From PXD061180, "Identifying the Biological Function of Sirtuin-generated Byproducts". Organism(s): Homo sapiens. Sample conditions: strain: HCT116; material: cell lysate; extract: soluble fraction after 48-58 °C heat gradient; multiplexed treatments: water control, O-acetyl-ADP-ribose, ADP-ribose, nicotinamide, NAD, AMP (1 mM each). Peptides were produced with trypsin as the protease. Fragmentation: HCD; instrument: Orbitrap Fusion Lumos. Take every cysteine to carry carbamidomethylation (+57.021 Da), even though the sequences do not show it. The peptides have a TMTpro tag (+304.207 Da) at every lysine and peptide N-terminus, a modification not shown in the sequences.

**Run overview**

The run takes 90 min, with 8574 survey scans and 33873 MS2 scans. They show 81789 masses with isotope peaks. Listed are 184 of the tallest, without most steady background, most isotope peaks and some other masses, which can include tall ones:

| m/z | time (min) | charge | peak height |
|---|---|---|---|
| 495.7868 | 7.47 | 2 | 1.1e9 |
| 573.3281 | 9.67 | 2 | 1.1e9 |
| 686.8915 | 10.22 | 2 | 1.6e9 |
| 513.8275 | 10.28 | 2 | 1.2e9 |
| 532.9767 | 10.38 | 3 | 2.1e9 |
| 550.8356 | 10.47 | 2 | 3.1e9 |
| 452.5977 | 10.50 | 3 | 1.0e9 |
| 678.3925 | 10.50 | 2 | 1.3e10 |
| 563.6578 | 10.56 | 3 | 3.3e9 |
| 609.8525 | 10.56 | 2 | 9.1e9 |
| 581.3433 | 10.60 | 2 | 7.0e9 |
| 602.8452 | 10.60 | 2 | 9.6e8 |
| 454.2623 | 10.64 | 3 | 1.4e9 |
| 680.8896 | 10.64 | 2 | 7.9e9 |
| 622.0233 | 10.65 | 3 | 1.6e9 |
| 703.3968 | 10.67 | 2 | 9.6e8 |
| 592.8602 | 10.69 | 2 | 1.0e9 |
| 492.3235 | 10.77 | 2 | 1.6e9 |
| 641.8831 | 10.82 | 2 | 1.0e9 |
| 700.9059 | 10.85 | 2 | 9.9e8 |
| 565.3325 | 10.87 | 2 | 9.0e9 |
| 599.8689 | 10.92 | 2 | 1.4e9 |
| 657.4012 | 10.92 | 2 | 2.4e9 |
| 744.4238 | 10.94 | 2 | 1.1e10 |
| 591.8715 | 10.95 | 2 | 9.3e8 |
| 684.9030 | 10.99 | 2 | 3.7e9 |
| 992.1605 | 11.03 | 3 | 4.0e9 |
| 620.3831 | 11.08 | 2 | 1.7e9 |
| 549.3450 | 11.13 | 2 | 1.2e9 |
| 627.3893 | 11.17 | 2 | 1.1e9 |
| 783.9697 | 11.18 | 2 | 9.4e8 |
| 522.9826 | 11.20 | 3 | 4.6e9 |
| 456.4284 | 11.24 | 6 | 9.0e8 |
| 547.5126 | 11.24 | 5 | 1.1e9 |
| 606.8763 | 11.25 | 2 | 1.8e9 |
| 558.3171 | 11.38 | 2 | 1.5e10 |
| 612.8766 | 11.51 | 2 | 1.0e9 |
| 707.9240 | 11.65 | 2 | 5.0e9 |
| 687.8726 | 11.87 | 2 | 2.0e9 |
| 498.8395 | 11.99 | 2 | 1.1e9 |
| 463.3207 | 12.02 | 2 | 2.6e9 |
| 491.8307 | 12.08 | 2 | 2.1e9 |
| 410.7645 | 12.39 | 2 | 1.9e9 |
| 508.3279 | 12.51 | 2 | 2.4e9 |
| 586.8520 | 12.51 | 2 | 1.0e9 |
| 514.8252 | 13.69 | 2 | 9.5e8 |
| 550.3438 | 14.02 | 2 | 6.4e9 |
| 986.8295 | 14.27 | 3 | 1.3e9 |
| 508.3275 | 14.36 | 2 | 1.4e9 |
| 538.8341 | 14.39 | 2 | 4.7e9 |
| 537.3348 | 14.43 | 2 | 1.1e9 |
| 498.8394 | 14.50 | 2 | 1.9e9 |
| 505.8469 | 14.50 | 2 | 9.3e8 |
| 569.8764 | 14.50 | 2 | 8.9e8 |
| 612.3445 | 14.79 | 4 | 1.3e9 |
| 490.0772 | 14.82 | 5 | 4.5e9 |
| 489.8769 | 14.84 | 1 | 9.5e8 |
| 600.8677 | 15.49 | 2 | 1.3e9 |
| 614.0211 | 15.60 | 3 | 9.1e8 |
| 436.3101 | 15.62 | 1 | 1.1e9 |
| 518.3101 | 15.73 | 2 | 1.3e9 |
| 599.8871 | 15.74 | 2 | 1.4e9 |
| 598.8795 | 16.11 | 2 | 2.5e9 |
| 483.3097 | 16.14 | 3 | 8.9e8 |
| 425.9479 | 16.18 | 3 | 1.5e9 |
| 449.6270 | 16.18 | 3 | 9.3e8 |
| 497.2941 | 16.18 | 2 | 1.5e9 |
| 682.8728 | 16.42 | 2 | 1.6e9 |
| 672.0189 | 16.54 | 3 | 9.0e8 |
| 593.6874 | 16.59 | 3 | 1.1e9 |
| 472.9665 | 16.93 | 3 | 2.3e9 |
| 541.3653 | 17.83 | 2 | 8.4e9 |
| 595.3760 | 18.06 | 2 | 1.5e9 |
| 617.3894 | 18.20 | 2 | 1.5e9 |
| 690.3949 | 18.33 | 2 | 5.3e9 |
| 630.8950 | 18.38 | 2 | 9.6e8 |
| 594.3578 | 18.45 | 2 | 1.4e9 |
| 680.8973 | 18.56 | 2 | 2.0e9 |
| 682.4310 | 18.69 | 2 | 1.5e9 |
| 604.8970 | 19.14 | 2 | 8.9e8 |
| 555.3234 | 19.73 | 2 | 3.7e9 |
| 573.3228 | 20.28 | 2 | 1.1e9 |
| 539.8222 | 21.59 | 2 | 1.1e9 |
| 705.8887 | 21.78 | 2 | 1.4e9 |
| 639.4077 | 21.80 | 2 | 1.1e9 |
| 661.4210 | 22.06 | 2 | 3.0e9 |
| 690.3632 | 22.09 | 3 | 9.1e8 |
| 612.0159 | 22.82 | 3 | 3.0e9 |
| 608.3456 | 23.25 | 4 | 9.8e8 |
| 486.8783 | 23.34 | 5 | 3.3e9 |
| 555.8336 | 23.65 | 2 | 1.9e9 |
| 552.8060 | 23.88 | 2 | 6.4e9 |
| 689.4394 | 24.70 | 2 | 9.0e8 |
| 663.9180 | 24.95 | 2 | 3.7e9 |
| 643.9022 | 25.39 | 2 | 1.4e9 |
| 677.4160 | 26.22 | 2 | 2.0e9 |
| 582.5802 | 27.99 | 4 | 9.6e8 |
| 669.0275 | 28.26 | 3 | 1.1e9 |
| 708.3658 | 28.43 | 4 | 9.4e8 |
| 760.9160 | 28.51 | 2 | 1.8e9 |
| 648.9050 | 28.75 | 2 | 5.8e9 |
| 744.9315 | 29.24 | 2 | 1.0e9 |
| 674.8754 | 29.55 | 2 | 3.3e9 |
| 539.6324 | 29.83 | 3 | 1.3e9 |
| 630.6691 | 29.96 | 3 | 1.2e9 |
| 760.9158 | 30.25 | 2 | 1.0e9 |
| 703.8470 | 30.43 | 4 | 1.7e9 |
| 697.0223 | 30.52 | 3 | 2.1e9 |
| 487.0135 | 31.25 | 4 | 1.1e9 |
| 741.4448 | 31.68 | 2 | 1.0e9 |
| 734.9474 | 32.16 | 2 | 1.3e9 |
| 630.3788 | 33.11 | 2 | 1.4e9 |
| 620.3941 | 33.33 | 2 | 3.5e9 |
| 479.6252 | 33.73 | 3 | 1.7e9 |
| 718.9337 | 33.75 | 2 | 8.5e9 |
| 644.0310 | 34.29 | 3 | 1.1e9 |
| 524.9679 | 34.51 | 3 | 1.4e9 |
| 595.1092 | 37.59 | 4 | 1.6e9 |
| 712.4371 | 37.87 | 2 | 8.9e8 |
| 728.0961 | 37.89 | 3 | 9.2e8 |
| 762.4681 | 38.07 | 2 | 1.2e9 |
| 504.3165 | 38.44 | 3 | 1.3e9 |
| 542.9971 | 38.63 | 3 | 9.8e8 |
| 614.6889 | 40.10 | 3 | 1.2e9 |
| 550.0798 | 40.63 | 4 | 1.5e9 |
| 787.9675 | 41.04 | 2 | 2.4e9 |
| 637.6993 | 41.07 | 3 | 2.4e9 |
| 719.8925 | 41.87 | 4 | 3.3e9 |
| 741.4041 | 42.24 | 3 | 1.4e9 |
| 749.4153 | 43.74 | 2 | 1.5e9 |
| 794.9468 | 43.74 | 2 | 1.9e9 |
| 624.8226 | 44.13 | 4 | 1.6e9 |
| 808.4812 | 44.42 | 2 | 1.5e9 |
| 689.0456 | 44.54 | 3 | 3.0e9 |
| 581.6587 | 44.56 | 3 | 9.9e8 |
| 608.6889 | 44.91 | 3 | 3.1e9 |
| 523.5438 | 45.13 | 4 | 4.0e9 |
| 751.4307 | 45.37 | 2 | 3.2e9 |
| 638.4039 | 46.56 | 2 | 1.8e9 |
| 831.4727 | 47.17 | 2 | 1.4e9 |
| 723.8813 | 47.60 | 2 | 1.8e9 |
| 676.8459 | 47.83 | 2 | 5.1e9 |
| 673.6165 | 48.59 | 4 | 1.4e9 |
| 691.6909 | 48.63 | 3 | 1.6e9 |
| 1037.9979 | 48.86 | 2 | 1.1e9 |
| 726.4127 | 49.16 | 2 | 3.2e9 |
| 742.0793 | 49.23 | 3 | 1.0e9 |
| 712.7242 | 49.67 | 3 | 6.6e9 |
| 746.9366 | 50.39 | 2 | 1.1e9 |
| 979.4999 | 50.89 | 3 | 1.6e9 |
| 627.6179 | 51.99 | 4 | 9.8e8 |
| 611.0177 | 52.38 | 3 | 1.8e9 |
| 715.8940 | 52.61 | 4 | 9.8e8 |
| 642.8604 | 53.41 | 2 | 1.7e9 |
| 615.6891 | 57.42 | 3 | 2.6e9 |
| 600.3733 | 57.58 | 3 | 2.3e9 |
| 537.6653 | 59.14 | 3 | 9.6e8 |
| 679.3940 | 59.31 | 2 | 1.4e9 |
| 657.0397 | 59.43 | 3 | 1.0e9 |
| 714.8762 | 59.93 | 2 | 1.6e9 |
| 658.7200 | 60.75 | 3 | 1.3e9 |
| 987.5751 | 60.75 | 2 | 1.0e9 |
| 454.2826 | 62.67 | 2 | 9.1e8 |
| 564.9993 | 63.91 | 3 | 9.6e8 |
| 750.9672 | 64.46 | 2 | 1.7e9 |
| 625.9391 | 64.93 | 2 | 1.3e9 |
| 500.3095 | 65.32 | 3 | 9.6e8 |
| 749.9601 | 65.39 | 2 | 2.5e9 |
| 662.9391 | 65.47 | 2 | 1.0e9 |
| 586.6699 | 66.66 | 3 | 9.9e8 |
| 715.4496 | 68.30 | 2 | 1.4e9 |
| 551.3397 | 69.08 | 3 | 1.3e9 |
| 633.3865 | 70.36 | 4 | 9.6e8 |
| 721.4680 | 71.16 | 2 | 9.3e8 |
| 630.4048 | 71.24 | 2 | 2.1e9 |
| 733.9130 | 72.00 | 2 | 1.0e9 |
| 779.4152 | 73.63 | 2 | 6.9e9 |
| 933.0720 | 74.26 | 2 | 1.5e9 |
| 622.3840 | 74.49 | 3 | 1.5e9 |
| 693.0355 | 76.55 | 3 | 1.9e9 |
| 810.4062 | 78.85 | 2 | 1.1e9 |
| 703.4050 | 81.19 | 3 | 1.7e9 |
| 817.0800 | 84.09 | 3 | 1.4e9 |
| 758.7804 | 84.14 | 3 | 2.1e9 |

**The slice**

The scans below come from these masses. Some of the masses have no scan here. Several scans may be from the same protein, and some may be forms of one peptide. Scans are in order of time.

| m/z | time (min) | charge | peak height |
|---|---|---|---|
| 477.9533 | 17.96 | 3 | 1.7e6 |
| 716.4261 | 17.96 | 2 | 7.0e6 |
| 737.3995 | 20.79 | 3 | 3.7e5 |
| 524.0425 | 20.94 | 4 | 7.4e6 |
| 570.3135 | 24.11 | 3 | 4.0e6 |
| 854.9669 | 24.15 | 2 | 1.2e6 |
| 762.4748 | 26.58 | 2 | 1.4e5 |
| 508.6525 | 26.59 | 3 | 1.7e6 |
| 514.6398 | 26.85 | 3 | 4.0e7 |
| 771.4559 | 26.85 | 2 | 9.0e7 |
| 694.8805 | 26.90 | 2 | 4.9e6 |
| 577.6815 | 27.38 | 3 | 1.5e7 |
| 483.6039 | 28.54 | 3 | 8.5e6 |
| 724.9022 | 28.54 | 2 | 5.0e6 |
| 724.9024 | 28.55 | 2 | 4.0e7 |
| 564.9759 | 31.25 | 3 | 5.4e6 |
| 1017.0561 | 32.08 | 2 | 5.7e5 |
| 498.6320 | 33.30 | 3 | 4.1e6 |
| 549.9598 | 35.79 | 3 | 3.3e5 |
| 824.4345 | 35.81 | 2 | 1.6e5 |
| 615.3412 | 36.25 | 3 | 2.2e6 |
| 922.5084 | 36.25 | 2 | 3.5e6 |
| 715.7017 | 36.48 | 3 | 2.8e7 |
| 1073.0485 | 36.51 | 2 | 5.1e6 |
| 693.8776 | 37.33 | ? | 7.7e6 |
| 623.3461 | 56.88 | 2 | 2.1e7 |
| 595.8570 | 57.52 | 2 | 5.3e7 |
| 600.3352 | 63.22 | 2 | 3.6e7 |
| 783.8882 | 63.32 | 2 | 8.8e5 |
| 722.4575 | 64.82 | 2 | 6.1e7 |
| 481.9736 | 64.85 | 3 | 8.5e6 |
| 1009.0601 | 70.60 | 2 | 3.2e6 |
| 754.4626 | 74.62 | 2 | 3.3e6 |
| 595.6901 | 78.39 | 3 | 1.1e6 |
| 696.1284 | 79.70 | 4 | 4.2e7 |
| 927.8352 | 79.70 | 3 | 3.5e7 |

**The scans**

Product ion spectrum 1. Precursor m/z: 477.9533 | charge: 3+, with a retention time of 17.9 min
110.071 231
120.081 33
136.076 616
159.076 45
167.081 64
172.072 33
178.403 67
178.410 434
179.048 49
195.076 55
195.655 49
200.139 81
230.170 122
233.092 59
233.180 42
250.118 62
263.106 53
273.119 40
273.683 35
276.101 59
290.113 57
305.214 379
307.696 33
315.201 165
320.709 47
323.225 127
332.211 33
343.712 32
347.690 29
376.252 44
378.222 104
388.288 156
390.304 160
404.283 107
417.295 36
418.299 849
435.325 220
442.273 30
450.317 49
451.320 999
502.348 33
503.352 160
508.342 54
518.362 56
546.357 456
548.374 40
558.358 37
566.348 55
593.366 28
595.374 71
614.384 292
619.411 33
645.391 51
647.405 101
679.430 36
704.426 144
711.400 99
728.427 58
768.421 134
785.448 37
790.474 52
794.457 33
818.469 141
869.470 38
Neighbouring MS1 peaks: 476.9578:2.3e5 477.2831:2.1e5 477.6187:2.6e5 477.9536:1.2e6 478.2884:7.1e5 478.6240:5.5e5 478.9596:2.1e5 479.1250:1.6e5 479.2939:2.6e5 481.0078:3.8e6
Top hit: LQTGNYK
Confidence: very high
Lower-ranked matches: -
Source protein: Leucine-rich PPR motif-containing protein, mitochondrial (LRPPRC, P42704)
What each peak is:
451.320 → y(1)
614.384 → y(2)
307.696 → y(2)++
728.427 → y(3)
785.448 → y(4)
418.299 → b(1)
546.357 → b(2)
647.405 → b(3)
704.426 → b(4)
818.469 → b(5)
711.400 → y(3)-NH3
768.421 → y(4)-NH3
869.470 → y(5)-NH3
390.304 → a(1)
518.362 → a(2)
619.411 → a(3)
790.474 → a(5)
159.076 → TG internal
172.072 → GN internal
273.119 → TGN internal
136.076 → imm Y
305.214 → tag ion

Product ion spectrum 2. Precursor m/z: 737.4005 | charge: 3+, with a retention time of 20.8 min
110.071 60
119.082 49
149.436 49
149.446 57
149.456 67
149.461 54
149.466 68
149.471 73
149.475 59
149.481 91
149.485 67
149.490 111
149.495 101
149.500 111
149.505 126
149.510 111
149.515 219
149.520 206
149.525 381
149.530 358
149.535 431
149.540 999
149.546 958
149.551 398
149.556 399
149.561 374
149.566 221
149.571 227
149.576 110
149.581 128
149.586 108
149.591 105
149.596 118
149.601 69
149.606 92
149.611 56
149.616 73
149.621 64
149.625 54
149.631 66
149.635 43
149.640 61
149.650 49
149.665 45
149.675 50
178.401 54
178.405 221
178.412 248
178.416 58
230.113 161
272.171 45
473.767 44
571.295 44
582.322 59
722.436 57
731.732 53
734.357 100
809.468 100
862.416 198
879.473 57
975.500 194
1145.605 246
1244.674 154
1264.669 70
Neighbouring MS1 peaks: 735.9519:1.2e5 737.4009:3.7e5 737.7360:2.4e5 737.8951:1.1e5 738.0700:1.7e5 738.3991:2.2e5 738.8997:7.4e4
Top hit: TTSLGDSLNAHSAAEK
Confidence: high
Lower-ranked matches: -
Source protein: Protein Shroom2 (SHROOM2, Q13796)
What each peak is:
722.436 → y(4)
809.468 → y(5)
473.767 → y(6)++
879.473 → b(6)
1264.669 → b(10)
731.732 → p-NH3+++
110.071 → imm H

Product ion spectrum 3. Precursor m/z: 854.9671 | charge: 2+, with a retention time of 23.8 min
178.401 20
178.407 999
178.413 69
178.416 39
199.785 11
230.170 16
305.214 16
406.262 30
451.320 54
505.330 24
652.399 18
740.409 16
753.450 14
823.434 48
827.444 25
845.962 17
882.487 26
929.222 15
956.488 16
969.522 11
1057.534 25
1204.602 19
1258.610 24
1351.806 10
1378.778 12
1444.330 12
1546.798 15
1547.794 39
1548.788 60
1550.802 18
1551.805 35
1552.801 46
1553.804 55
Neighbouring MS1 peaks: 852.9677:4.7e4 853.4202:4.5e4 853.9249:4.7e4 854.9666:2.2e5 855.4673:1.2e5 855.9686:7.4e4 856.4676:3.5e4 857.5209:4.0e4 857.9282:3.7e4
Top hit: TVFTESSSDK
Confidence: very high
Lower-ranked matches: -
Source protein: General transcription factor IIF subunit 2 (GTF2F2, P13984)
What each peak is:
451.320 → y(1)
740.409 → y(4)
827.444 → y(5)
956.488 → y(6)
1057.534 → y(7)
1204.602 → y(8)
406.262 → b(1)
505.330 → b(2)
652.399 → b(3)
753.450 → b(4)
882.487 → b(5)
969.522 → b(6)
1258.610 → b(9)
845.962 → p-H2O++
305.214 → tag ion

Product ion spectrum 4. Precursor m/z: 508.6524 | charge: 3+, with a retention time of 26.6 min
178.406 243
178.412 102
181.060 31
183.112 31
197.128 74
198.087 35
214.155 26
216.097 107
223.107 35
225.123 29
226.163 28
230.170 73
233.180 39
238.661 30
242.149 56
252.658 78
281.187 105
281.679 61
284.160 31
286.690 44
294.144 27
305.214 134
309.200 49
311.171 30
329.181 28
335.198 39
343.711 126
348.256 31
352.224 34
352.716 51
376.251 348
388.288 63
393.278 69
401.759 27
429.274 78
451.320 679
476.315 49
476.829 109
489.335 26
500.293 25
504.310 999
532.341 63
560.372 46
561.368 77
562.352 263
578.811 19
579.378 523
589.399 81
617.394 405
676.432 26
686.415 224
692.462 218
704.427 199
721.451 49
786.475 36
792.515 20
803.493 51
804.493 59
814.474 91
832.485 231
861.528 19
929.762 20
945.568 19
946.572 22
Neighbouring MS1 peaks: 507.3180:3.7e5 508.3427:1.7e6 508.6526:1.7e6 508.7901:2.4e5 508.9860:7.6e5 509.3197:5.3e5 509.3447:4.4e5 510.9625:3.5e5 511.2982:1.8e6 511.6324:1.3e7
Top hit: AQLSQLQK
Confidence: very high
Lower-ranked matches: -
Source protein: Prelamin-A/C (LMNA, P02545)
What each peak is:
451.320 → y(1)
226.163 → y(1)++
579.378 → y(2)
692.462 → y(3)
376.251 → b(1)
504.310 → b(2)
617.394 → b(3)
704.427 → b(4)
832.485 → b(5)
945.568 → b(6)
561.368 → y(2)-H2O
562.352 → y(2)-NH3
281.679 → y(2)-NH3++
803.493 → y(4)-NH3
686.415 → b(4)-H2O
814.474 → b(5)-H2O
348.256 → a(1)
476.315 → a(2)
589.399 → a(3)
676.432 → a(4)
804.493 → a(5)
198.087 → SQ-H2O internal
214.155 → QL-CO internal
216.097 → SQ internal
242.149 → QL internal
311.171 → QLS-H2O internal
329.181 → QLS internal
305.214 → tag ion
946.572 → b(6) isotope

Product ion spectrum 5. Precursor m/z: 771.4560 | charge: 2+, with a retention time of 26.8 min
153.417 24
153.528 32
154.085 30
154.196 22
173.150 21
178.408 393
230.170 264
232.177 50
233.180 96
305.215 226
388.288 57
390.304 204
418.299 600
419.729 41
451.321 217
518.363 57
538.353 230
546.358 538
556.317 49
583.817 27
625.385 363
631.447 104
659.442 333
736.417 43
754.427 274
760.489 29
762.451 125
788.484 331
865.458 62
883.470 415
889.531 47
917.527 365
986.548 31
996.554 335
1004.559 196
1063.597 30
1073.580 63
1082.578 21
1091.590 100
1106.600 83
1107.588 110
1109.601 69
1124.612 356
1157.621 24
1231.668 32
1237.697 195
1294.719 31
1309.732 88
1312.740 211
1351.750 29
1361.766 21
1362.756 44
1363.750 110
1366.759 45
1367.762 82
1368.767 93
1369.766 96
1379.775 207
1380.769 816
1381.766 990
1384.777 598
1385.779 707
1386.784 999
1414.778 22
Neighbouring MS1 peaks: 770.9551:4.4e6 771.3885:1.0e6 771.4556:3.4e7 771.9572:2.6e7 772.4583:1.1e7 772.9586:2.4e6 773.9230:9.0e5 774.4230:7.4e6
Top hit: LQIEESSK
Confidence: very high
Lower-ranked matches: -
Source protein: General transcription factor IIF subunit 2 (GTF2F2, P13984)
What each peak is:
451.321 → y(1)
538.353 → y(2)
625.385 → y(3)
754.427 → y(4)
883.470 → y(5)
996.554 → y(6)
1124.612 → y(7)
418.299 → b(1)
546.358 → b(2)
659.442 → b(3)
788.484 → b(4)
917.527 → b(5)
1004.559 → b(6)
1091.590 → b(7)
736.417 → y(4)-H2O
865.458 → y(5)-H2O
1106.600 → y(7)-H2O
1107.588 → y(7)-NH3
986.548 → b(6)-H2O
1073.580 → b(7)-H2O
390.304 → a(1)
518.363 → a(2)
631.447 → a(3)
760.489 → a(4)
889.531 → a(5)
1063.597 → a(7)
762.451 → p-H2O++
305.215 → tag ion

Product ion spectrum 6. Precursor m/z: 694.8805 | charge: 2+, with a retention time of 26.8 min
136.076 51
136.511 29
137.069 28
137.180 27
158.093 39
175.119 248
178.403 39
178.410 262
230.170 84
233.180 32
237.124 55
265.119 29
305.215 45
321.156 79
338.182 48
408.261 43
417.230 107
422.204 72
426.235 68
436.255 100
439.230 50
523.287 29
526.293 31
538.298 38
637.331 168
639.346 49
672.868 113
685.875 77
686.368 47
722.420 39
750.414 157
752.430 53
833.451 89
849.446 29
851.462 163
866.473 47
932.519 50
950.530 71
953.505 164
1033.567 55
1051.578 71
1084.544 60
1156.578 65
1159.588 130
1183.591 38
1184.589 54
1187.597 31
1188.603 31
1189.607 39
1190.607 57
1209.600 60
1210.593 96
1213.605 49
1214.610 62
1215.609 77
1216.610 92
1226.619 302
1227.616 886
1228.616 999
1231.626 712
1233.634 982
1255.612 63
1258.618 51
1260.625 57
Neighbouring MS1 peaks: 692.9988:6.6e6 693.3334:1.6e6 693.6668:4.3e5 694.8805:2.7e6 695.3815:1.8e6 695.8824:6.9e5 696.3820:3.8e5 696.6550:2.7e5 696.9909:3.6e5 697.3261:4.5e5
Top hit: MSNITVTYR
Confidence: very high
Lower-ranked matches: -
Source protein: Small nuclear ribonucleoprotein Sm D3 (SNRPD3, P62318)
What each peak is:
175.119 → y(1)
338.182 → y(2)
439.230 → y(3)
538.298 → y(4)
639.346 → y(5)
752.430 → y(6)
866.473 → y(7)
953.505 → y(8)
436.255 → b(1)
523.287 → b(2)
637.331 → b(3)
750.414 → b(4)
851.462 → b(5)
950.530 → b(6)
1051.578 → b(7)
158.093 → y(1)-NH3
321.156 → y(2)-NH3
422.204 → y(3)-NH3
849.446 → y(7)-NH3
833.451 → b(5)-H2O
932.519 → b(6)-H2O
1033.567 → b(7)-H2O
408.261 → a(1)
722.420 → a(4)
685.875 → p-H2O++
686.368 → p-NH3++
136.076 → imm Y
305.215 → tag ion

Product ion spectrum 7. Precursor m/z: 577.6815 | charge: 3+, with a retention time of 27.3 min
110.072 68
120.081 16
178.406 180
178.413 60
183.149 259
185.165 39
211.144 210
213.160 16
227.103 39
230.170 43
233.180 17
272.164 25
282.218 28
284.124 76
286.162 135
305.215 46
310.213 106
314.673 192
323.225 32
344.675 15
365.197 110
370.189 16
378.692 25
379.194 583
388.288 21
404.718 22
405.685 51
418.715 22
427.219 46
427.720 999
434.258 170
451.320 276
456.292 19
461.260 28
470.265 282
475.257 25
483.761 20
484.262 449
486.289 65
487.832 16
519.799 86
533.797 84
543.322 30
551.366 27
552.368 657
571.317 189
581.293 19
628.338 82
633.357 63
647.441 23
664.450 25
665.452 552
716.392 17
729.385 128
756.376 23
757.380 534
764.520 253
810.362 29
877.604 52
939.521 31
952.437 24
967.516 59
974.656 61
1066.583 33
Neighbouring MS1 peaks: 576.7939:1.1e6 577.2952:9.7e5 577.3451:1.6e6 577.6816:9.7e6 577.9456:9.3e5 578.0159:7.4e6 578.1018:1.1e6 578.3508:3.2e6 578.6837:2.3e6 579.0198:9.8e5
Top hit: EHGEPLVITK
Confidence: very high
Lower-ranked matches: -
Source protein: Protein Shroom2 (SHROOM2, Q13796)
What each peak is:
451.320 → y(1)
552.368 → y(2)
665.452 → y(3)
764.520 → y(4)
877.604 → y(5)
974.656 → y(6)
487.832 → y(6)++
434.258 → b(1)
571.317 → b(2)
286.162 → b(2)++
628.338 → b(3)
314.673 → b(3)++
757.380 → b(4)
379.194 → b(4)++
427.720 → b(5)++
967.516 → b(6)
484.262 → b(6)++
1066.583 → b(7)
533.797 → b(7)++
647.441 → y(3)-H2O
370.189 → b(4)-H2O++
418.715 → b(5)-H2O++
475.257 → b(6)-H2O++
543.322 → a(2)
729.385 → a(4)
939.521 → a(6)
183.149 → PL-CO internal
185.165 → LV-CO internal
211.144 → PL internal
213.160 → LV internal
227.103 → EP internal
284.124 → GEP internal
310.213 → PLV internal
110.072 → imm H
305.215 → tag ion

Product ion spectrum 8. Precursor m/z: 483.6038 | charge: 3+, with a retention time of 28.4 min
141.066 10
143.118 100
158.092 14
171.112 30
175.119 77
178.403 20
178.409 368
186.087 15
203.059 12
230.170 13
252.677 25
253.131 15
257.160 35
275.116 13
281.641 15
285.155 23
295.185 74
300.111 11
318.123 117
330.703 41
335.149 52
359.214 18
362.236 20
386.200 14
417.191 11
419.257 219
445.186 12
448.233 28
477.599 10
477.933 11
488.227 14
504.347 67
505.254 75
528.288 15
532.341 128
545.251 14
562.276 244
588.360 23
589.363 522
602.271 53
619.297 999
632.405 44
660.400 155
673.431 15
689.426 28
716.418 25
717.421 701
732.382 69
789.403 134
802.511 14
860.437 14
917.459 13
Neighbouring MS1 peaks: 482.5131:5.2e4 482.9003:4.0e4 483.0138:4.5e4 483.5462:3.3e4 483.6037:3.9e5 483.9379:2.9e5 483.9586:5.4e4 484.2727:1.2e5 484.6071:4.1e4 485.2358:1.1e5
Top hit: GGIGAGLGGGLCR
Confidence: very high
Lower-ranked matches: -
Source protein: BTB/POZ domain-containing protein KCTD5 (KCTD5, Q9NXV2)
What each peak is:
175.119 → y(1)
335.149 → y(2)
448.233 → y(3)
505.254 → y(4)
253.131 → y(4)++
562.276 → y(5)
281.641 → y(5)++
619.297 → y(6)
732.382 → y(7)
789.403 → y(8)
860.437 → y(9)
917.459 → y(10)
362.236 → b(1)
419.257 → b(2)
532.341 → b(3)
589.363 → b(4)
660.400 → b(5)
717.421 → b(6)
158.092 → y(1)-NH3
318.123 → y(2)-NH3
488.227 → y(4)-NH3
545.251 → y(5)-NH3
602.271 → y(6)-NH3
504.347 → a(3)
632.405 → a(5)
689.426 → a(6)
477.599 → p-H2O+++
143.118 → GI-CO internal
171.112 → GI internal
186.087 → GAG internal
285.155 → GLGG internal
477.933 → p-H2O+++ isotope

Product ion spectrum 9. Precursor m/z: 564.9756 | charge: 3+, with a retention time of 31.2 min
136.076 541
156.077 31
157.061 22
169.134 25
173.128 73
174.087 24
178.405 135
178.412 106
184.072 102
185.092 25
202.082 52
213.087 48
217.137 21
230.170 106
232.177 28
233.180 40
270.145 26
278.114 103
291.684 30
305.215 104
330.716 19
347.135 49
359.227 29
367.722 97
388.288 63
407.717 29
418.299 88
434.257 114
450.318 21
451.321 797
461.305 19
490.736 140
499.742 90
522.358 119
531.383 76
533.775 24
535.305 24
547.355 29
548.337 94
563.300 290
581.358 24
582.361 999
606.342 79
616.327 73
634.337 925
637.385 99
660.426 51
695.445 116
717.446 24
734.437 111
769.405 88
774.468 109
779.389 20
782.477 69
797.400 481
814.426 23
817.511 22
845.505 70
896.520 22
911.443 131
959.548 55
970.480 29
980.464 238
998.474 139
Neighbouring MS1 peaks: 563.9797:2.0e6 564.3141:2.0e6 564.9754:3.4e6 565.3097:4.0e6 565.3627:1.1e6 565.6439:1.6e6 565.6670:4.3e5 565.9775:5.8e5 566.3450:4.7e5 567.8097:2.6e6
Top hit: EEAYNSLMK
Confidence: very high
Lower-ranked matches: -
Source protein: Leucine-rich PPR motif-containing protein, mitochondrial (LRPPRC, P42704)
What each peak is:
451.321 → y(1)
582.361 → y(2)
291.684 → y(2)++
695.445 → y(3)
782.477 → y(4)
896.520 → y(5)
434.257 → b(1)
563.300 → b(2)
634.337 → b(3)
797.400 → b(4)
911.443 → b(5)
998.474 → b(6)
616.327 → b(3)-H2O
779.389 → b(4)-H2O
980.464 → b(6)-H2O
535.305 → a(2)
606.342 → a(3)
769.405 → a(4)
970.480 → a(6)
174.087 → NS-CO internal
184.072 → NS-H2O internal
202.082 → NS internal
278.114 → YN internal
136.076 → imm Y
305.215 → tag ion

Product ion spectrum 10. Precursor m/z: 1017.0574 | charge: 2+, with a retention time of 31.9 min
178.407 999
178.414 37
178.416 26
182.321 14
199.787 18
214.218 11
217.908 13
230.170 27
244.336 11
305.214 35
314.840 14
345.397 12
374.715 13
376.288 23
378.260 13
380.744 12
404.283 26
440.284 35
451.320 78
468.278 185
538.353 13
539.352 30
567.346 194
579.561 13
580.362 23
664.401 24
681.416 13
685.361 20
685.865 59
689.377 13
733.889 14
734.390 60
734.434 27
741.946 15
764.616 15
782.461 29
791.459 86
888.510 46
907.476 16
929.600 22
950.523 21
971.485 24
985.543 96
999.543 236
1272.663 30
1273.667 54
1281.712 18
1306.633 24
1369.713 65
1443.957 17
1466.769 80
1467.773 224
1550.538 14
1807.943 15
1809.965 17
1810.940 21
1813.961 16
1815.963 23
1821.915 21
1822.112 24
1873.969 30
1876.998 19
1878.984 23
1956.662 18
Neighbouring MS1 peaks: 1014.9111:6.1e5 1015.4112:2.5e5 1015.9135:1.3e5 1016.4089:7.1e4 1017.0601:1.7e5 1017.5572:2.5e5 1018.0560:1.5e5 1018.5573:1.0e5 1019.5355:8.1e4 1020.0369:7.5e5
Top hit: YVPPPETYTTEK
Confidence: very high
Lower-ranked matches: -
Source protein: UPF0690 protein C1orf52 (C1orf52, Q8N6N3)
What each peak is:
451.320 → y(1)
580.362 → y(2)
681.416 → y(3)
782.461 → y(4)
1272.663 → y(8)
1369.713 → y(9)
685.361 → y(9)++
1466.769 → y(10)
733.889 → y(10)++
468.278 → b(1)
567.346 → b(2)
664.401 → b(3)
440.284 → a(1)
539.352 → a(2)
305.214 → tag ion

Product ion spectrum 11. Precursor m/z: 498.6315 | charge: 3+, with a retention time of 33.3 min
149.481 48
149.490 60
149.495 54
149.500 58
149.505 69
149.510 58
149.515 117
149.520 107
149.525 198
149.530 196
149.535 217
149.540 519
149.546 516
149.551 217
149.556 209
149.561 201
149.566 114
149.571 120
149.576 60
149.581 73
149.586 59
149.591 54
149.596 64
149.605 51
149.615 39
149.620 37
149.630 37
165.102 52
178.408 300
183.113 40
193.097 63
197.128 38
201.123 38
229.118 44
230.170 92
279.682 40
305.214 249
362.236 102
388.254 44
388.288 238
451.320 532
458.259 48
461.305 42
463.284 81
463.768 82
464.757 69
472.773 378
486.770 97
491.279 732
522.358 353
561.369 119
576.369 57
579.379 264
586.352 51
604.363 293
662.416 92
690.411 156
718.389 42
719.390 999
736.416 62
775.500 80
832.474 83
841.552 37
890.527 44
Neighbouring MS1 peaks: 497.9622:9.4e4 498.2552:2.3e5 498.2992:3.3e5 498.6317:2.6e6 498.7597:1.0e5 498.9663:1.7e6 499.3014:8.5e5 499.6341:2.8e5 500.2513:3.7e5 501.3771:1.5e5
Top hit: GELDLT[Dehydrated]GAK
Confidence: high
Lower-ranked matches: -
Source protein: General transcription factor IIF subunit 2 (GTF2F2, P13984)
What each peak is:
451.320 → y(1)
522.358 → y(2)
579.379 → y(3)
662.416 → y(4)
775.500 → y(5)
388.254 → y(5)++
890.527 → y(6)
362.236 → b(1)
491.279 → b(2)
604.363 → b(3)
719.390 → b(4)
832.474 → b(5)
561.369 → y(3)-H2O
586.352 → b(3)-H2O
463.284 → a(2)
576.369 → a(3)
305.214 → tag ion

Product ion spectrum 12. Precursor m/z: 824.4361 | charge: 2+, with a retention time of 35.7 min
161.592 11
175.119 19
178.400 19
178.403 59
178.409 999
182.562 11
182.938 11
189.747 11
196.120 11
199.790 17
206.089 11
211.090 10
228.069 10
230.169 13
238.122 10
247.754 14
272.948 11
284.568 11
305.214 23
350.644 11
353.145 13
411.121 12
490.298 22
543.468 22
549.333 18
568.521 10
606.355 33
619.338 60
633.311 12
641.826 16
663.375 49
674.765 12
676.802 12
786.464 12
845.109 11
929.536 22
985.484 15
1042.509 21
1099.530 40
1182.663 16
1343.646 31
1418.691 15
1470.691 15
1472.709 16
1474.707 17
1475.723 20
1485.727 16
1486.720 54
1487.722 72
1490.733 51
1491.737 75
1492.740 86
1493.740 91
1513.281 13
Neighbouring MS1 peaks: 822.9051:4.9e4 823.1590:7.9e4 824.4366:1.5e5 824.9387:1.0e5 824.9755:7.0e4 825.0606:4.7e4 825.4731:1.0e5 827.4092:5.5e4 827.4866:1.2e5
Top hit: PFGGPPGDELTTR
Confidence: high
Lower-ranked matches: -
Source protein: ARF GTPase-activating protein GIT1 (GIT1, Q9Y2X7)
What each peak is:
175.119 → y(1)
490.298 → y(4)
619.338 → y(5)
985.484 → y(9)
1042.509 → y(10)
1099.530 → y(11)
549.333 → b(2)
606.355 → b(3)
663.375 → b(4)
305.214 → tag ion

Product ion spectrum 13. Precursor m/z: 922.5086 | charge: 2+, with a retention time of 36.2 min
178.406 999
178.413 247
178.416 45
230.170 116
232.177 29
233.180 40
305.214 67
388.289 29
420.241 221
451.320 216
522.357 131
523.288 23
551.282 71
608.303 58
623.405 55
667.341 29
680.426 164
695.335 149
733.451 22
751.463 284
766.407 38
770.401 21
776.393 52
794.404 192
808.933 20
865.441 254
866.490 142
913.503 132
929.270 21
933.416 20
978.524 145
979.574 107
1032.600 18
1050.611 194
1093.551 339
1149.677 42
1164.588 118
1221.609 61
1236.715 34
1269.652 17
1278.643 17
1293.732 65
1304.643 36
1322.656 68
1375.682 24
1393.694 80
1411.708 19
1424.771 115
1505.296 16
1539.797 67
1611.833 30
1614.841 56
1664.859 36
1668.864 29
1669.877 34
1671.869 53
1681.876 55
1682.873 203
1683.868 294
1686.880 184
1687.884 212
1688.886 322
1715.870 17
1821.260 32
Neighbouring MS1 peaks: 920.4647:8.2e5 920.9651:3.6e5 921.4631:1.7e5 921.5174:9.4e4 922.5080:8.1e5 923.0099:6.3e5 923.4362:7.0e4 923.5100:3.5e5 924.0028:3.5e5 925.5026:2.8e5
Top hit: DMGSVALDAGTAK
Confidence: very high
Lower-ranked matches: -
Source protein: GPN-loop GTPase 1 (GPN1, Q9HCN4)
What each peak is:
451.320 → y(1)
522.357 → y(2)
623.405 → y(3)
680.426 → y(4)
751.463 → y(5)
866.490 → y(6)
979.574 → y(7)
1050.611 → y(8)
1149.677 → y(9)
1236.715 → y(10)
1293.732 → y(11)
1424.771 → y(12)
420.241 → b(1)
551.282 → b(2)
608.303 → b(3)
695.335 → b(4)
794.404 → b(5)
865.441 → b(6)
978.524 → b(7)
1093.551 → b(8)
1164.588 → b(9)
1221.609 → b(10)
1322.656 → b(11)
1393.694 → b(12)
733.451 → y(5)-H2O
1032.600 → y(8)-H2O
776.393 → b(5)-H2O
1304.643 → b(11)-H2O
1375.682 → b(12)-H2O
523.288 → a(2)
667.341 → a(4)
766.407 → a(5)
913.503 → p-H2O++
305.214 → tag ion

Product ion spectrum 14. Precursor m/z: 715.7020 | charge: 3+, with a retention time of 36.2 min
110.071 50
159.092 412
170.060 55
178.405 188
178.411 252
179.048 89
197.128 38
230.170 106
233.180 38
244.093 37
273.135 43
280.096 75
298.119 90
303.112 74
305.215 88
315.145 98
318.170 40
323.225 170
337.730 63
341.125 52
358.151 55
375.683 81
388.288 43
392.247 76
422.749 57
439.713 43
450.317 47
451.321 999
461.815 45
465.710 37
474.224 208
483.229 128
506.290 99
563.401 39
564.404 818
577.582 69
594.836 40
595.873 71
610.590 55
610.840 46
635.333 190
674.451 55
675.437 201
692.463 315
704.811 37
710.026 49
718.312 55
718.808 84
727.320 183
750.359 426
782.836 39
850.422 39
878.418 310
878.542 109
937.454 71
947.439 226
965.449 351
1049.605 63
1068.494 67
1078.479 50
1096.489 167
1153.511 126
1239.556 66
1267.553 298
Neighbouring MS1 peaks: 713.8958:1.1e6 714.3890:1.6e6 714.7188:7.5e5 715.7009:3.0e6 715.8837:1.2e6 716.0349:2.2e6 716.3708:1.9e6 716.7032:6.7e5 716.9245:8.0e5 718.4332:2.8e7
Top hit: SNEDQSMGNWQIK
Confidence: very high
Lower-ranked matches: -
Source protein: Prelamin-A/C (LMNA, P02545)
What each peak is:
451.321 → y(1)
564.404 → y(2)
692.463 → y(3)
878.542 → y(4)
1049.605 → y(6)
392.247 → b(1)
506.290 → b(2)
635.333 → b(3)
750.359 → b(4)
878.418 → b(5)
965.449 → b(6)
1096.489 → b(7)
1153.511 → b(8)
1267.553 → b(9)
674.451 → y(3)-H2O
675.437 → y(3)-NH3
947.439 → b(6)-H2O
1078.479 → b(7)-H2O
850.422 → a(5)
937.454 → a(6)
1068.494 → a(7)
1239.556 → a(9)
710.026 → p-NH3+++
244.093 → NE internal
303.112 → MGN internal
315.145 → WQ internal
358.151 → GNW internal
159.092 → imm W
305.215 → tag ion

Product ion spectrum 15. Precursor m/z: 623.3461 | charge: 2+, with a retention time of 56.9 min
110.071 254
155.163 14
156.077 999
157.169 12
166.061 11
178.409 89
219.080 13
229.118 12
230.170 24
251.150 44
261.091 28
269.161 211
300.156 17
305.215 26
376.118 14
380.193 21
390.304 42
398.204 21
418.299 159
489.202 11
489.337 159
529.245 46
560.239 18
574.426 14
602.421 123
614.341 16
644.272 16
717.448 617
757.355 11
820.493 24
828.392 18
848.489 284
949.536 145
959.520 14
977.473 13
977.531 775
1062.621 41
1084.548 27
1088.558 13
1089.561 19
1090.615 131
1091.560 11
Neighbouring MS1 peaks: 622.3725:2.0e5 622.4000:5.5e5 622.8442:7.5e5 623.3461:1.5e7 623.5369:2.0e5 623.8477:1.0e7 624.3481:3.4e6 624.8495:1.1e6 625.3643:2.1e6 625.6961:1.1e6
Top hit: LALDMEIH
Confidence: very high
Lower-ranked matches: -
Source protein: Prelamin-A/C (LMNA, P02545)
What each peak is:
156.077 → y(1)
269.161 → y(2)
398.204 → y(3)
529.245 → y(4)
644.272 → y(5)
757.355 → y(6)
828.392 → y(7)
418.299 → b(1)
489.337 → b(2)
602.421 → b(3)
717.448 → b(4)
848.489 → b(5)
977.531 → b(6)
1090.615 → b(7)
251.150 → y(2)-H2O
380.193 → y(3)-H2O
959.520 → b(6)-H2O
390.304 → a(1)
574.426 → a(3)
820.493 → a(5)
949.536 → a(6)
1062.621 → a(7)
614.341 → p-H2O++
229.118 → LD internal
261.091 → ME internal
300.156 → ALD internal
376.118 → DME internal
489.202 → LDME internal
110.071 → imm H
305.215 → tag ion

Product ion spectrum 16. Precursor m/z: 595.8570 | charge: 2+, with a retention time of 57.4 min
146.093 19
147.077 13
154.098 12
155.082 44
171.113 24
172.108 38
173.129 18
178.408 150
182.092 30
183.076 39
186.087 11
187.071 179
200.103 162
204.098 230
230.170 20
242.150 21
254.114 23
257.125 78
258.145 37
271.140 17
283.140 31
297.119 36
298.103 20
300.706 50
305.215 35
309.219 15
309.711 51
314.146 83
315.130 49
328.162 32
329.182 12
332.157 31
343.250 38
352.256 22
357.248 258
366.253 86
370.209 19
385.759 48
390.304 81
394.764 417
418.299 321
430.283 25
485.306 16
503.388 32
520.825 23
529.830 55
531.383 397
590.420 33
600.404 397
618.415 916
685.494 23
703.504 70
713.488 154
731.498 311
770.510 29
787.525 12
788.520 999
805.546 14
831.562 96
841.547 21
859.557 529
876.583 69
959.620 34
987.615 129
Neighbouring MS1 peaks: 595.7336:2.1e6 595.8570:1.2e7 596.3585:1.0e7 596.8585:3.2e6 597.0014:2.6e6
Top hit: LLSLGAQAN
Confidence: very high
Lower-ranked matches: -
Source protein: ARF GTPase-activating protein GIT1 (GIT1, Q9Y2X7) (or a close relative)
What each peak is:
204.098 → y(2)
332.157 → y(3)
418.299 → b(1)
531.383 → b(2)
618.415 → b(3)
731.498 → b(4)
788.520 → b(5)
859.557 → b(6)
987.615 → b(7)
186.087 → y(2)-H2O
187.071 → y(2)-NH3
314.146 → y(3)-H2O
315.130 → y(3)-NH3
600.404 → b(3)-H2O
713.488 → b(4)-H2O
770.510 → b(5)-H2O
841.547 → b(6)-H2O
390.304 → a(1)
503.388 → a(2)
590.420 → a(3)
703.504 → a(4)
831.562 → a(6)
959.620 → a(7)
171.113 → LG internal
172.108 → AQ-CO internal
200.103 → AQ internal
242.150 → LGA internal
257.125 → GAQ internal
258.145 → SLG internal
271.140 → AQA internal
328.162 → GAQA internal
329.182 → SLGA internal
370.209 → LGAQ internal
305.215 → tag ion

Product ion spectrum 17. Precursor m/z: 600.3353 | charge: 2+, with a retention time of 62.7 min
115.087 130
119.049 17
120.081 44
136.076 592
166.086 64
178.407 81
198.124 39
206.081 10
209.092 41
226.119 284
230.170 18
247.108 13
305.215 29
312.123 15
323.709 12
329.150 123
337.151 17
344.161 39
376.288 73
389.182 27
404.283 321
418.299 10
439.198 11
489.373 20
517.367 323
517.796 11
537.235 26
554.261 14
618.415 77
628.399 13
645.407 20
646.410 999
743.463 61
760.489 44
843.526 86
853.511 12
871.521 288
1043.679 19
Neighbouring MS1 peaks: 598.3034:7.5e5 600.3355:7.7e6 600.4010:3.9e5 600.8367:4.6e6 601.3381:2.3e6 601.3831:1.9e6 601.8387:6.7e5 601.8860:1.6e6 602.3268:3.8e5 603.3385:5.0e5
Top hit: VIEPQYF
Confidence: very high
Lower-ranked matches: -
Source protein: Leucine-rich PPR motif-containing protein, mitochondrial (LRPPRC, P42704)
What each peak is:
166.086 → y(1)
329.150 → y(2)
554.261 → y(4)
404.283 → b(1)
517.367 → b(2)
646.410 → b(3)
743.463 → b(4)
871.521 → b(5)
439.198 → y(3)-H2O
537.235 → y(4)-NH3
628.399 → b(3)-H2O
853.511 → b(5)-H2O
376.288 → a(1)
489.373 → a(2)
618.415 → a(3)
843.526 → a(5)
198.124 → PQ-CO internal
226.119 → PQ internal
389.182 → PQY internal
120.081 → imm F
136.076 → imm Y
305.215 → tag ion

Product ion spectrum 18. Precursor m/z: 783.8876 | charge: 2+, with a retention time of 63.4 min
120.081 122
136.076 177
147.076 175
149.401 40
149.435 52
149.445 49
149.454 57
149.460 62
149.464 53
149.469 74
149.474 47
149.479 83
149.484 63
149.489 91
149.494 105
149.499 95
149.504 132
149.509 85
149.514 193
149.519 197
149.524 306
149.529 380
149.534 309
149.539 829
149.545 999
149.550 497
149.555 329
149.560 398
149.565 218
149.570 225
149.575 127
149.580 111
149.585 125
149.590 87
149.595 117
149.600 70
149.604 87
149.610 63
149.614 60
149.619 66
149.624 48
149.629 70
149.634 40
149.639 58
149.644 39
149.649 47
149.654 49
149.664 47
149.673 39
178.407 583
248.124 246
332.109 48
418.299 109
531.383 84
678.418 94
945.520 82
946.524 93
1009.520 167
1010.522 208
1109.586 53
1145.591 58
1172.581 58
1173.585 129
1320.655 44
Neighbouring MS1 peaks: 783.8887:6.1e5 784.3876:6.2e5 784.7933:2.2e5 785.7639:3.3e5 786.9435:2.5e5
Top hit: LLM[Oxidation]SEDYFTQ
Confidence: high
Lower-ranked matches: -
Source protein: Leucine-rich PPR motif-containing protein, mitochondrial (LRPPRC, P42704)
What each peak is:
147.076 → y(1)
248.124 → y(2)
418.299 → b(1)
531.383 → b(2)
678.418 → b(3)
1009.520 → b(6)
1172.581 → b(7)
945.520 → b(6)-CH4SO
120.081 → imm F
136.076 → imm Y
946.524 → b(6)-CH4SO isotope
1010.522 → b(6) isotope

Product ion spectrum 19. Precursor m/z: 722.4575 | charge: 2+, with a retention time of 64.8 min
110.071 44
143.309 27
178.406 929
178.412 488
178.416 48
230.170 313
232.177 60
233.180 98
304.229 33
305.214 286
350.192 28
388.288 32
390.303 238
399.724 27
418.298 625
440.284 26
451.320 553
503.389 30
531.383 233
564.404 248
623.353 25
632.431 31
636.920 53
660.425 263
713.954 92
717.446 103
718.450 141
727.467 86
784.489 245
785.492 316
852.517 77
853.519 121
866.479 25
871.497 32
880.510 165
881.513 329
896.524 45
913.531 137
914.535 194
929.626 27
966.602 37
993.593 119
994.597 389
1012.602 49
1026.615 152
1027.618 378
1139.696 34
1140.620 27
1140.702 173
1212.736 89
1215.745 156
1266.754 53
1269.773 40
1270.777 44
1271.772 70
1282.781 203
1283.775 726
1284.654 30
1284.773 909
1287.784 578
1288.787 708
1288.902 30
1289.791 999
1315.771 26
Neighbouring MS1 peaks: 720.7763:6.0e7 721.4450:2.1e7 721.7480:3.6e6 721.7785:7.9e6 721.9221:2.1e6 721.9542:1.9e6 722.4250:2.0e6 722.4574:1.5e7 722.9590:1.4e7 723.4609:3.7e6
Top hit: LLEGYLK
Confidence: very high
Lower-ranked matches: -
Source protein: Cilia- and flagella-associated protein 36 (CFAP36, Q96G28)
What each peak is:
451.320 → y(1)
564.404 → y(2)
727.467 → y(3)
784.489 → y(4)
913.531 → y(5)
1026.615 → y(6)
418.298 → b(1)
531.383 → b(2)
660.425 → b(3)
717.446 → b(4)
880.510 → b(5)
993.593 → b(6)
390.303 → a(1)
503.389 → a(2)
632.431 → a(3)
852.517 → a(5)
305.214 → tag ion

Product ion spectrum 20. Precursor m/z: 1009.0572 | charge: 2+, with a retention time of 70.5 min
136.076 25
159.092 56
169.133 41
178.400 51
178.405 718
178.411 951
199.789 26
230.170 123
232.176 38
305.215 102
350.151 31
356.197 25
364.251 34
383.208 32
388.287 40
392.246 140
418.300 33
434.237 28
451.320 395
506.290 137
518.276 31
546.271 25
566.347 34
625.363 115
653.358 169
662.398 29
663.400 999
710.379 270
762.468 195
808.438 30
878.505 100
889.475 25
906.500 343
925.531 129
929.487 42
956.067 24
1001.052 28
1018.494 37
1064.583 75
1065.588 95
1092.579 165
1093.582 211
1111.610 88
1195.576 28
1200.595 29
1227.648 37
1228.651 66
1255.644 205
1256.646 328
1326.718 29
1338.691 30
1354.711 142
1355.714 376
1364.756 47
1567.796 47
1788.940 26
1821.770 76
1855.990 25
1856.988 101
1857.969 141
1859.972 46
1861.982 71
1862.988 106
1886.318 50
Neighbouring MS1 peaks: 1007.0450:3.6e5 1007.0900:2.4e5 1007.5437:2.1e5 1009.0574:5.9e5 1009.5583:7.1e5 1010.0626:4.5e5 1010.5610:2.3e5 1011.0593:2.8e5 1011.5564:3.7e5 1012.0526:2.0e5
Top hit: SNFGPVWYVPDK
Confidence: very high
Lower-ranked matches: -
Source protein: Protein Shroom2 (SHROOM2, Q13796)
What each peak is:
451.320 → y(1)
566.347 → y(2)
663.400 → y(3)
762.468 → y(4)
925.531 → y(5)
1111.610 → y(6)
1364.756 → y(9)
392.246 → b(1)
506.290 → b(2)
653.358 → b(3)
710.379 → b(4)
906.500 → b(6)
1092.579 → b(7)
1255.644 → b(8)
1354.711 → b(9)
889.475 → b(6)-NH3
364.251 → a(1)
625.363 → a(3)
878.505 → a(6)
1064.583 → a(7)
1227.648 → a(8)
1326.718 → a(9)
350.151 → WY internal
383.208 → PVW internal
546.271 → PVWY internal
136.076 → imm Y
159.092 → imm W
305.215 → tag ion
1065.588 → a(7) isotope
1093.582 → b(7) isotope

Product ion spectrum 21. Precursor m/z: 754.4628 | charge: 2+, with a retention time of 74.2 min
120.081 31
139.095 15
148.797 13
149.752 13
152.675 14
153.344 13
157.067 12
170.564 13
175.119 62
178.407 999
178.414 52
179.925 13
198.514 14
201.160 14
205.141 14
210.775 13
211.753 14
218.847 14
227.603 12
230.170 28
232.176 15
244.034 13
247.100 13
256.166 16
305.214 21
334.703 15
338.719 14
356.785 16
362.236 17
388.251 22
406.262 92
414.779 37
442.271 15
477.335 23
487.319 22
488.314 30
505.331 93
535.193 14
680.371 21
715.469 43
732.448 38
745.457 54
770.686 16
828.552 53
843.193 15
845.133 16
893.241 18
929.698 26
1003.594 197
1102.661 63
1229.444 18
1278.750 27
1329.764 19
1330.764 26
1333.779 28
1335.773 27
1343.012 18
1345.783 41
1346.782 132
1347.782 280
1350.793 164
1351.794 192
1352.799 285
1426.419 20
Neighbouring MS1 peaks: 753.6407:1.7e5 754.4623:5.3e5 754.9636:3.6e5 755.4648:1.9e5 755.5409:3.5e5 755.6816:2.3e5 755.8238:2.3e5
Top hit: TVPILFASTVR
Confidence: very high
Lower-ranked matches: -
Source protein: Long-chain fatty acid transport protein 4 (SLC27A4, Q6P1M0)
What each peak is:
175.119 → y(1)
680.371 → y(6)
1003.594 → y(9)
1102.661 → y(10)
406.262 → b(1)
505.331 → b(2)
715.469 → b(4)
828.552 → b(5)
487.319 → b(2)-H2O
477.335 → a(2)
745.457 → p-H2O++
120.081 → imm F
305.214 → tag ion

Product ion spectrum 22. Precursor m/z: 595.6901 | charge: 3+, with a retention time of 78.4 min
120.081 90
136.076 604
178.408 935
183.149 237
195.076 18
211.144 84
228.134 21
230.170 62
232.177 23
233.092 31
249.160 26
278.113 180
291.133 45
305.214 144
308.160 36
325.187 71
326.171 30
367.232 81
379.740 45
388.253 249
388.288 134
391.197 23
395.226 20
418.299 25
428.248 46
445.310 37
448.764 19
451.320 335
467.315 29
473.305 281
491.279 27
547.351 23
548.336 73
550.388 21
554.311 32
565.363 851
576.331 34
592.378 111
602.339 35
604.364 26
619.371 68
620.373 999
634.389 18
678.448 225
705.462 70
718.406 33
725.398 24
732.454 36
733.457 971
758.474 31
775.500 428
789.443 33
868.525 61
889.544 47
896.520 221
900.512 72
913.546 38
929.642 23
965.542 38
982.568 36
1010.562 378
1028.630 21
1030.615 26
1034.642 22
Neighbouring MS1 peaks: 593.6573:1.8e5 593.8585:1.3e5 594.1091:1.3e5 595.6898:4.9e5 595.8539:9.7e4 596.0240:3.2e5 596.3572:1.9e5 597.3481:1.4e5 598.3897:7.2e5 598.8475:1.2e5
Top hit: PAFLYNPLNK
Confidence: very high
Lower-ranked matches: -
Source protein: UPF0690 protein C1orf52 (C1orf52, Q8N6N3)
What each peak is:
451.320 → y(1)
565.363 → y(2)
678.448 → y(3)
775.500 → y(4)
388.253 → y(4)++
889.544 → y(5)
473.305 → b(2)
620.373 → b(3)
733.457 → b(4)
896.520 → b(5)
1010.562 → b(6)
547.351 → y(2)-H2O
548.336 → y(2)-NH3
758.474 → y(4)-NH3
379.740 → y(4)-NH3++
445.310 → a(2)
592.378 → a(3)
705.462 → a(4)
868.525 → a(5)
982.568 → a(6)
183.149 → PL-CO internal
211.144 → PL internal
228.134 → LN internal
278.113 → YN internal
325.187 → NPL internal
391.197 → LYN internal
120.081 → imm F
136.076 → imm Y
305.214 → tag ion

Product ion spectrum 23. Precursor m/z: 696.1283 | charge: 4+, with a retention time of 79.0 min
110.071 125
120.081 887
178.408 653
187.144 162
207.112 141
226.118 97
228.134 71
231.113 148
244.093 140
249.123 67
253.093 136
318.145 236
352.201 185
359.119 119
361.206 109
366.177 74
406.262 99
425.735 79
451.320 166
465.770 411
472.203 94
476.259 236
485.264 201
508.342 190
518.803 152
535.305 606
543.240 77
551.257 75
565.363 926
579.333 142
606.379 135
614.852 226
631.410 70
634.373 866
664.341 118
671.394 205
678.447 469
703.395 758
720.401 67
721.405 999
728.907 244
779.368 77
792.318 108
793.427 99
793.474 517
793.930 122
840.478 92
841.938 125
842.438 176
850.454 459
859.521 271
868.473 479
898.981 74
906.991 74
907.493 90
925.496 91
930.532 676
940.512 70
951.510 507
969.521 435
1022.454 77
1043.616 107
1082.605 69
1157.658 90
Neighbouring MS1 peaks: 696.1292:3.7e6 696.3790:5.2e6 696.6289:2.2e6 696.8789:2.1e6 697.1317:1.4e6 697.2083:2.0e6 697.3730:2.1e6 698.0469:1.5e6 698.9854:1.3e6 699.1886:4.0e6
Top hit: TEVSFTLNEDLANIHDIGGK
Confidence: very high
Lower-ranked matches: -
Source protein: General transcription factor IIF subunit 2 (GTF2F2, P13984)
What each peak is:
451.320 → y(1)
508.342 → y(2)
565.363 → y(3)
678.447 → y(4)
793.474 → y(5)
930.532 → y(6)
465.770 → y(6)++
1043.616 → y(7)
1157.658 → y(8)
579.333 → y(8)++
614.852 → y(9)++
671.394 → y(10)++
728.907 → y(11)++
793.427 → y(12)++
850.454 → y(13)++
906.991 → y(14)++
406.262 → b(1)
535.305 → b(2)
634.373 → b(3)
721.405 → b(4)
868.473 → b(5)
969.521 → b(6)
1082.605 → b(7)
720.401 → y(11)-NH3++
841.938 → y(13)-NH3++
703.395 → b(4)-H2O
951.510 → b(6)-H2O
606.379 → a(3)
840.478 → a(5)
228.134 → LN internal
231.113 → FT-H2O internal
244.093 → NE internal
249.123 → FT internal
253.093 → HD internal
359.119 → NED internal
366.177 → IHD internal
472.203 → LNED internal
110.071 → imm H
120.081 → imm F
793.930 → y(12)++ isotope
842.438 → y(13)-NH3++ isotope
907.493 → y(14)++ isotope

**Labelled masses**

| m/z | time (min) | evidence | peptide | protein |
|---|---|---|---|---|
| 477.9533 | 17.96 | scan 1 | LQTGNYK | LRPPRC |
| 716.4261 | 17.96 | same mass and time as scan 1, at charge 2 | LQTGNYK | LRPPRC |
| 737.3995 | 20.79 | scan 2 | TTSLGDSLNAHSAAEK | SHROOM2 |
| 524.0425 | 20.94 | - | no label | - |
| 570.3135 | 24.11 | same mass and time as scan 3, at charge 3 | TVFTESSSDK | GTF2F2 |
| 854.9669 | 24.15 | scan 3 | TVFTESSSDK | GTF2F2 |
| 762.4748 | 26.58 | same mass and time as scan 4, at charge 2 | AQLSQLQK | LMNA |
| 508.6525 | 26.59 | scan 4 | AQLSQLQK | LMNA |
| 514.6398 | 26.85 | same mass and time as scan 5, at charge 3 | LQIEESSK | GTF2F2 |
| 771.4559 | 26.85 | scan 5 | LQIEESSK | GTF2F2 |
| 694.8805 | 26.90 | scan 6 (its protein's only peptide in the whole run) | MSNITVTYR | SNRPD3 (rests on one peptide) |
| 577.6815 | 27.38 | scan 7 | EHGEPLVITK | SHROOM2 |
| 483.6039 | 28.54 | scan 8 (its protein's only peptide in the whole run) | GGIGAGLGGGLCR | KCTD5 (rests on one peptide) |
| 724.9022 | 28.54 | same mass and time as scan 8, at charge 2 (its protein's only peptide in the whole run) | GGIGAGLGGGLCR | KCTD5 (rests on one peptide) |
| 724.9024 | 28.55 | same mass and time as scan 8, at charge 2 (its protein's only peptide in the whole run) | GGIGAGLGGGLCR | KCTD5 (rests on one peptide) |
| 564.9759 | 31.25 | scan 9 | EEAYNSLMK | LRPPRC |
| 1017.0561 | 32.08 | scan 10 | YVPPPETYTTEK | C1orf52 |
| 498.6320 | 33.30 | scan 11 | GELDLT[Dehydrated]GAK | GTF2F2 |
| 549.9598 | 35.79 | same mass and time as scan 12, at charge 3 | PFGGPPGDELTTR | GIT1 |
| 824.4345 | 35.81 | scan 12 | PFGGPPGDELTTR | GIT1 |
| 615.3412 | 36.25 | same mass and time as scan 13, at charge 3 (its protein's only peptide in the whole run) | DMGSVALDAGTAK | GPN1 (rests on one peptide) |
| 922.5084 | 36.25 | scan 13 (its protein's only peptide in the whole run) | DMGSVALDAGTAK | GPN1 (rests on one peptide) |
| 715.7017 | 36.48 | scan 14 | SNEDQSMGNWQIK | LMNA |
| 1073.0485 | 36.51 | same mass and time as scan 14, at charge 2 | SNEDQSMGNWQIK | LMNA |
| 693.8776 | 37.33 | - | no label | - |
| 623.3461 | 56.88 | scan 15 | LALDMEIH | LMNA |
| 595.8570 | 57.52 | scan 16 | LLSLGAQAN | GIT1 (or a close relative) |
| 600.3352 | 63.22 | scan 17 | VIEPQYF | LRPPRC |
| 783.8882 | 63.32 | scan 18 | LLM[Oxidation]SEDYFTQ | LRPPRC |
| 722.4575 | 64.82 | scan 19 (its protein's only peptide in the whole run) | LLEGYLK | CFAP36 (rests on one peptide) |
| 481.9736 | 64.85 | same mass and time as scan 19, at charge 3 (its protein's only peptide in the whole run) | LLEGYLK | CFAP36 (rests on one peptide) |
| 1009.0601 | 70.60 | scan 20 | SNFGPVWYVPDK | SHROOM2 |
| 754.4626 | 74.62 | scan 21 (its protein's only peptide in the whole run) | TVPILFASTVR | SLC27A4 (rests on one peptide) |
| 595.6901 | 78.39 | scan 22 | PAFLYNPLNK | C1orf52 |
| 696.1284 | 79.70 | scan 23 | TEVSFTLNEDLANIHDIGGK | GTF2F2 |
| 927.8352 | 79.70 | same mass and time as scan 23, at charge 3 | TEVSFTLNEDLANIHDIGGK | GTF2F2 |

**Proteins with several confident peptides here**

- Scans 1, 9, 17 and 18: 4 peptides of Leucine-rich PPR motif-containing protein, mitochondrial (LRPPRC, P42704). These scans cover residues 899-905, 1076-1085, 1210-1216 and 1318-1326 of its 1394 residues.
- Scans 2, 7 and 20: 3 peptides of Protein Shroom2 (SHROOM2, Q13796). These scans cover residues 46-55, 296-307 and 845-860 of its 1616 residues.
- Scans 3, 5, 11 and 23: 4 peptides of General transcription factor IIF subunit 2 (GTF2F2, P13984). These scans cover residues 5-13, 52-71, 94-103 and 130-137 of its 249 residues.
- Scans 4, 14 and 15: 3 peptides of Prelamin-A/C (LMNA, P02545). These scans cover residues 304-311, 367-374 and 458-470 of its 664 residues.
- Scans 10 and 22: 2 peptides of UPF0690 protein C1orf52 (C1orf52, Q8N6N3). These scans cover residues 69-78 and 104-115 of its 182 residues.
- Scans 12 and 16: 2 peptides of ARF GTPase-activating protein GIT1 (GIT1, Q9Y2X7). These scans cover residues 152-160 and 518-530 of its 761 residues. 1 of the peptides could also come from a close relative.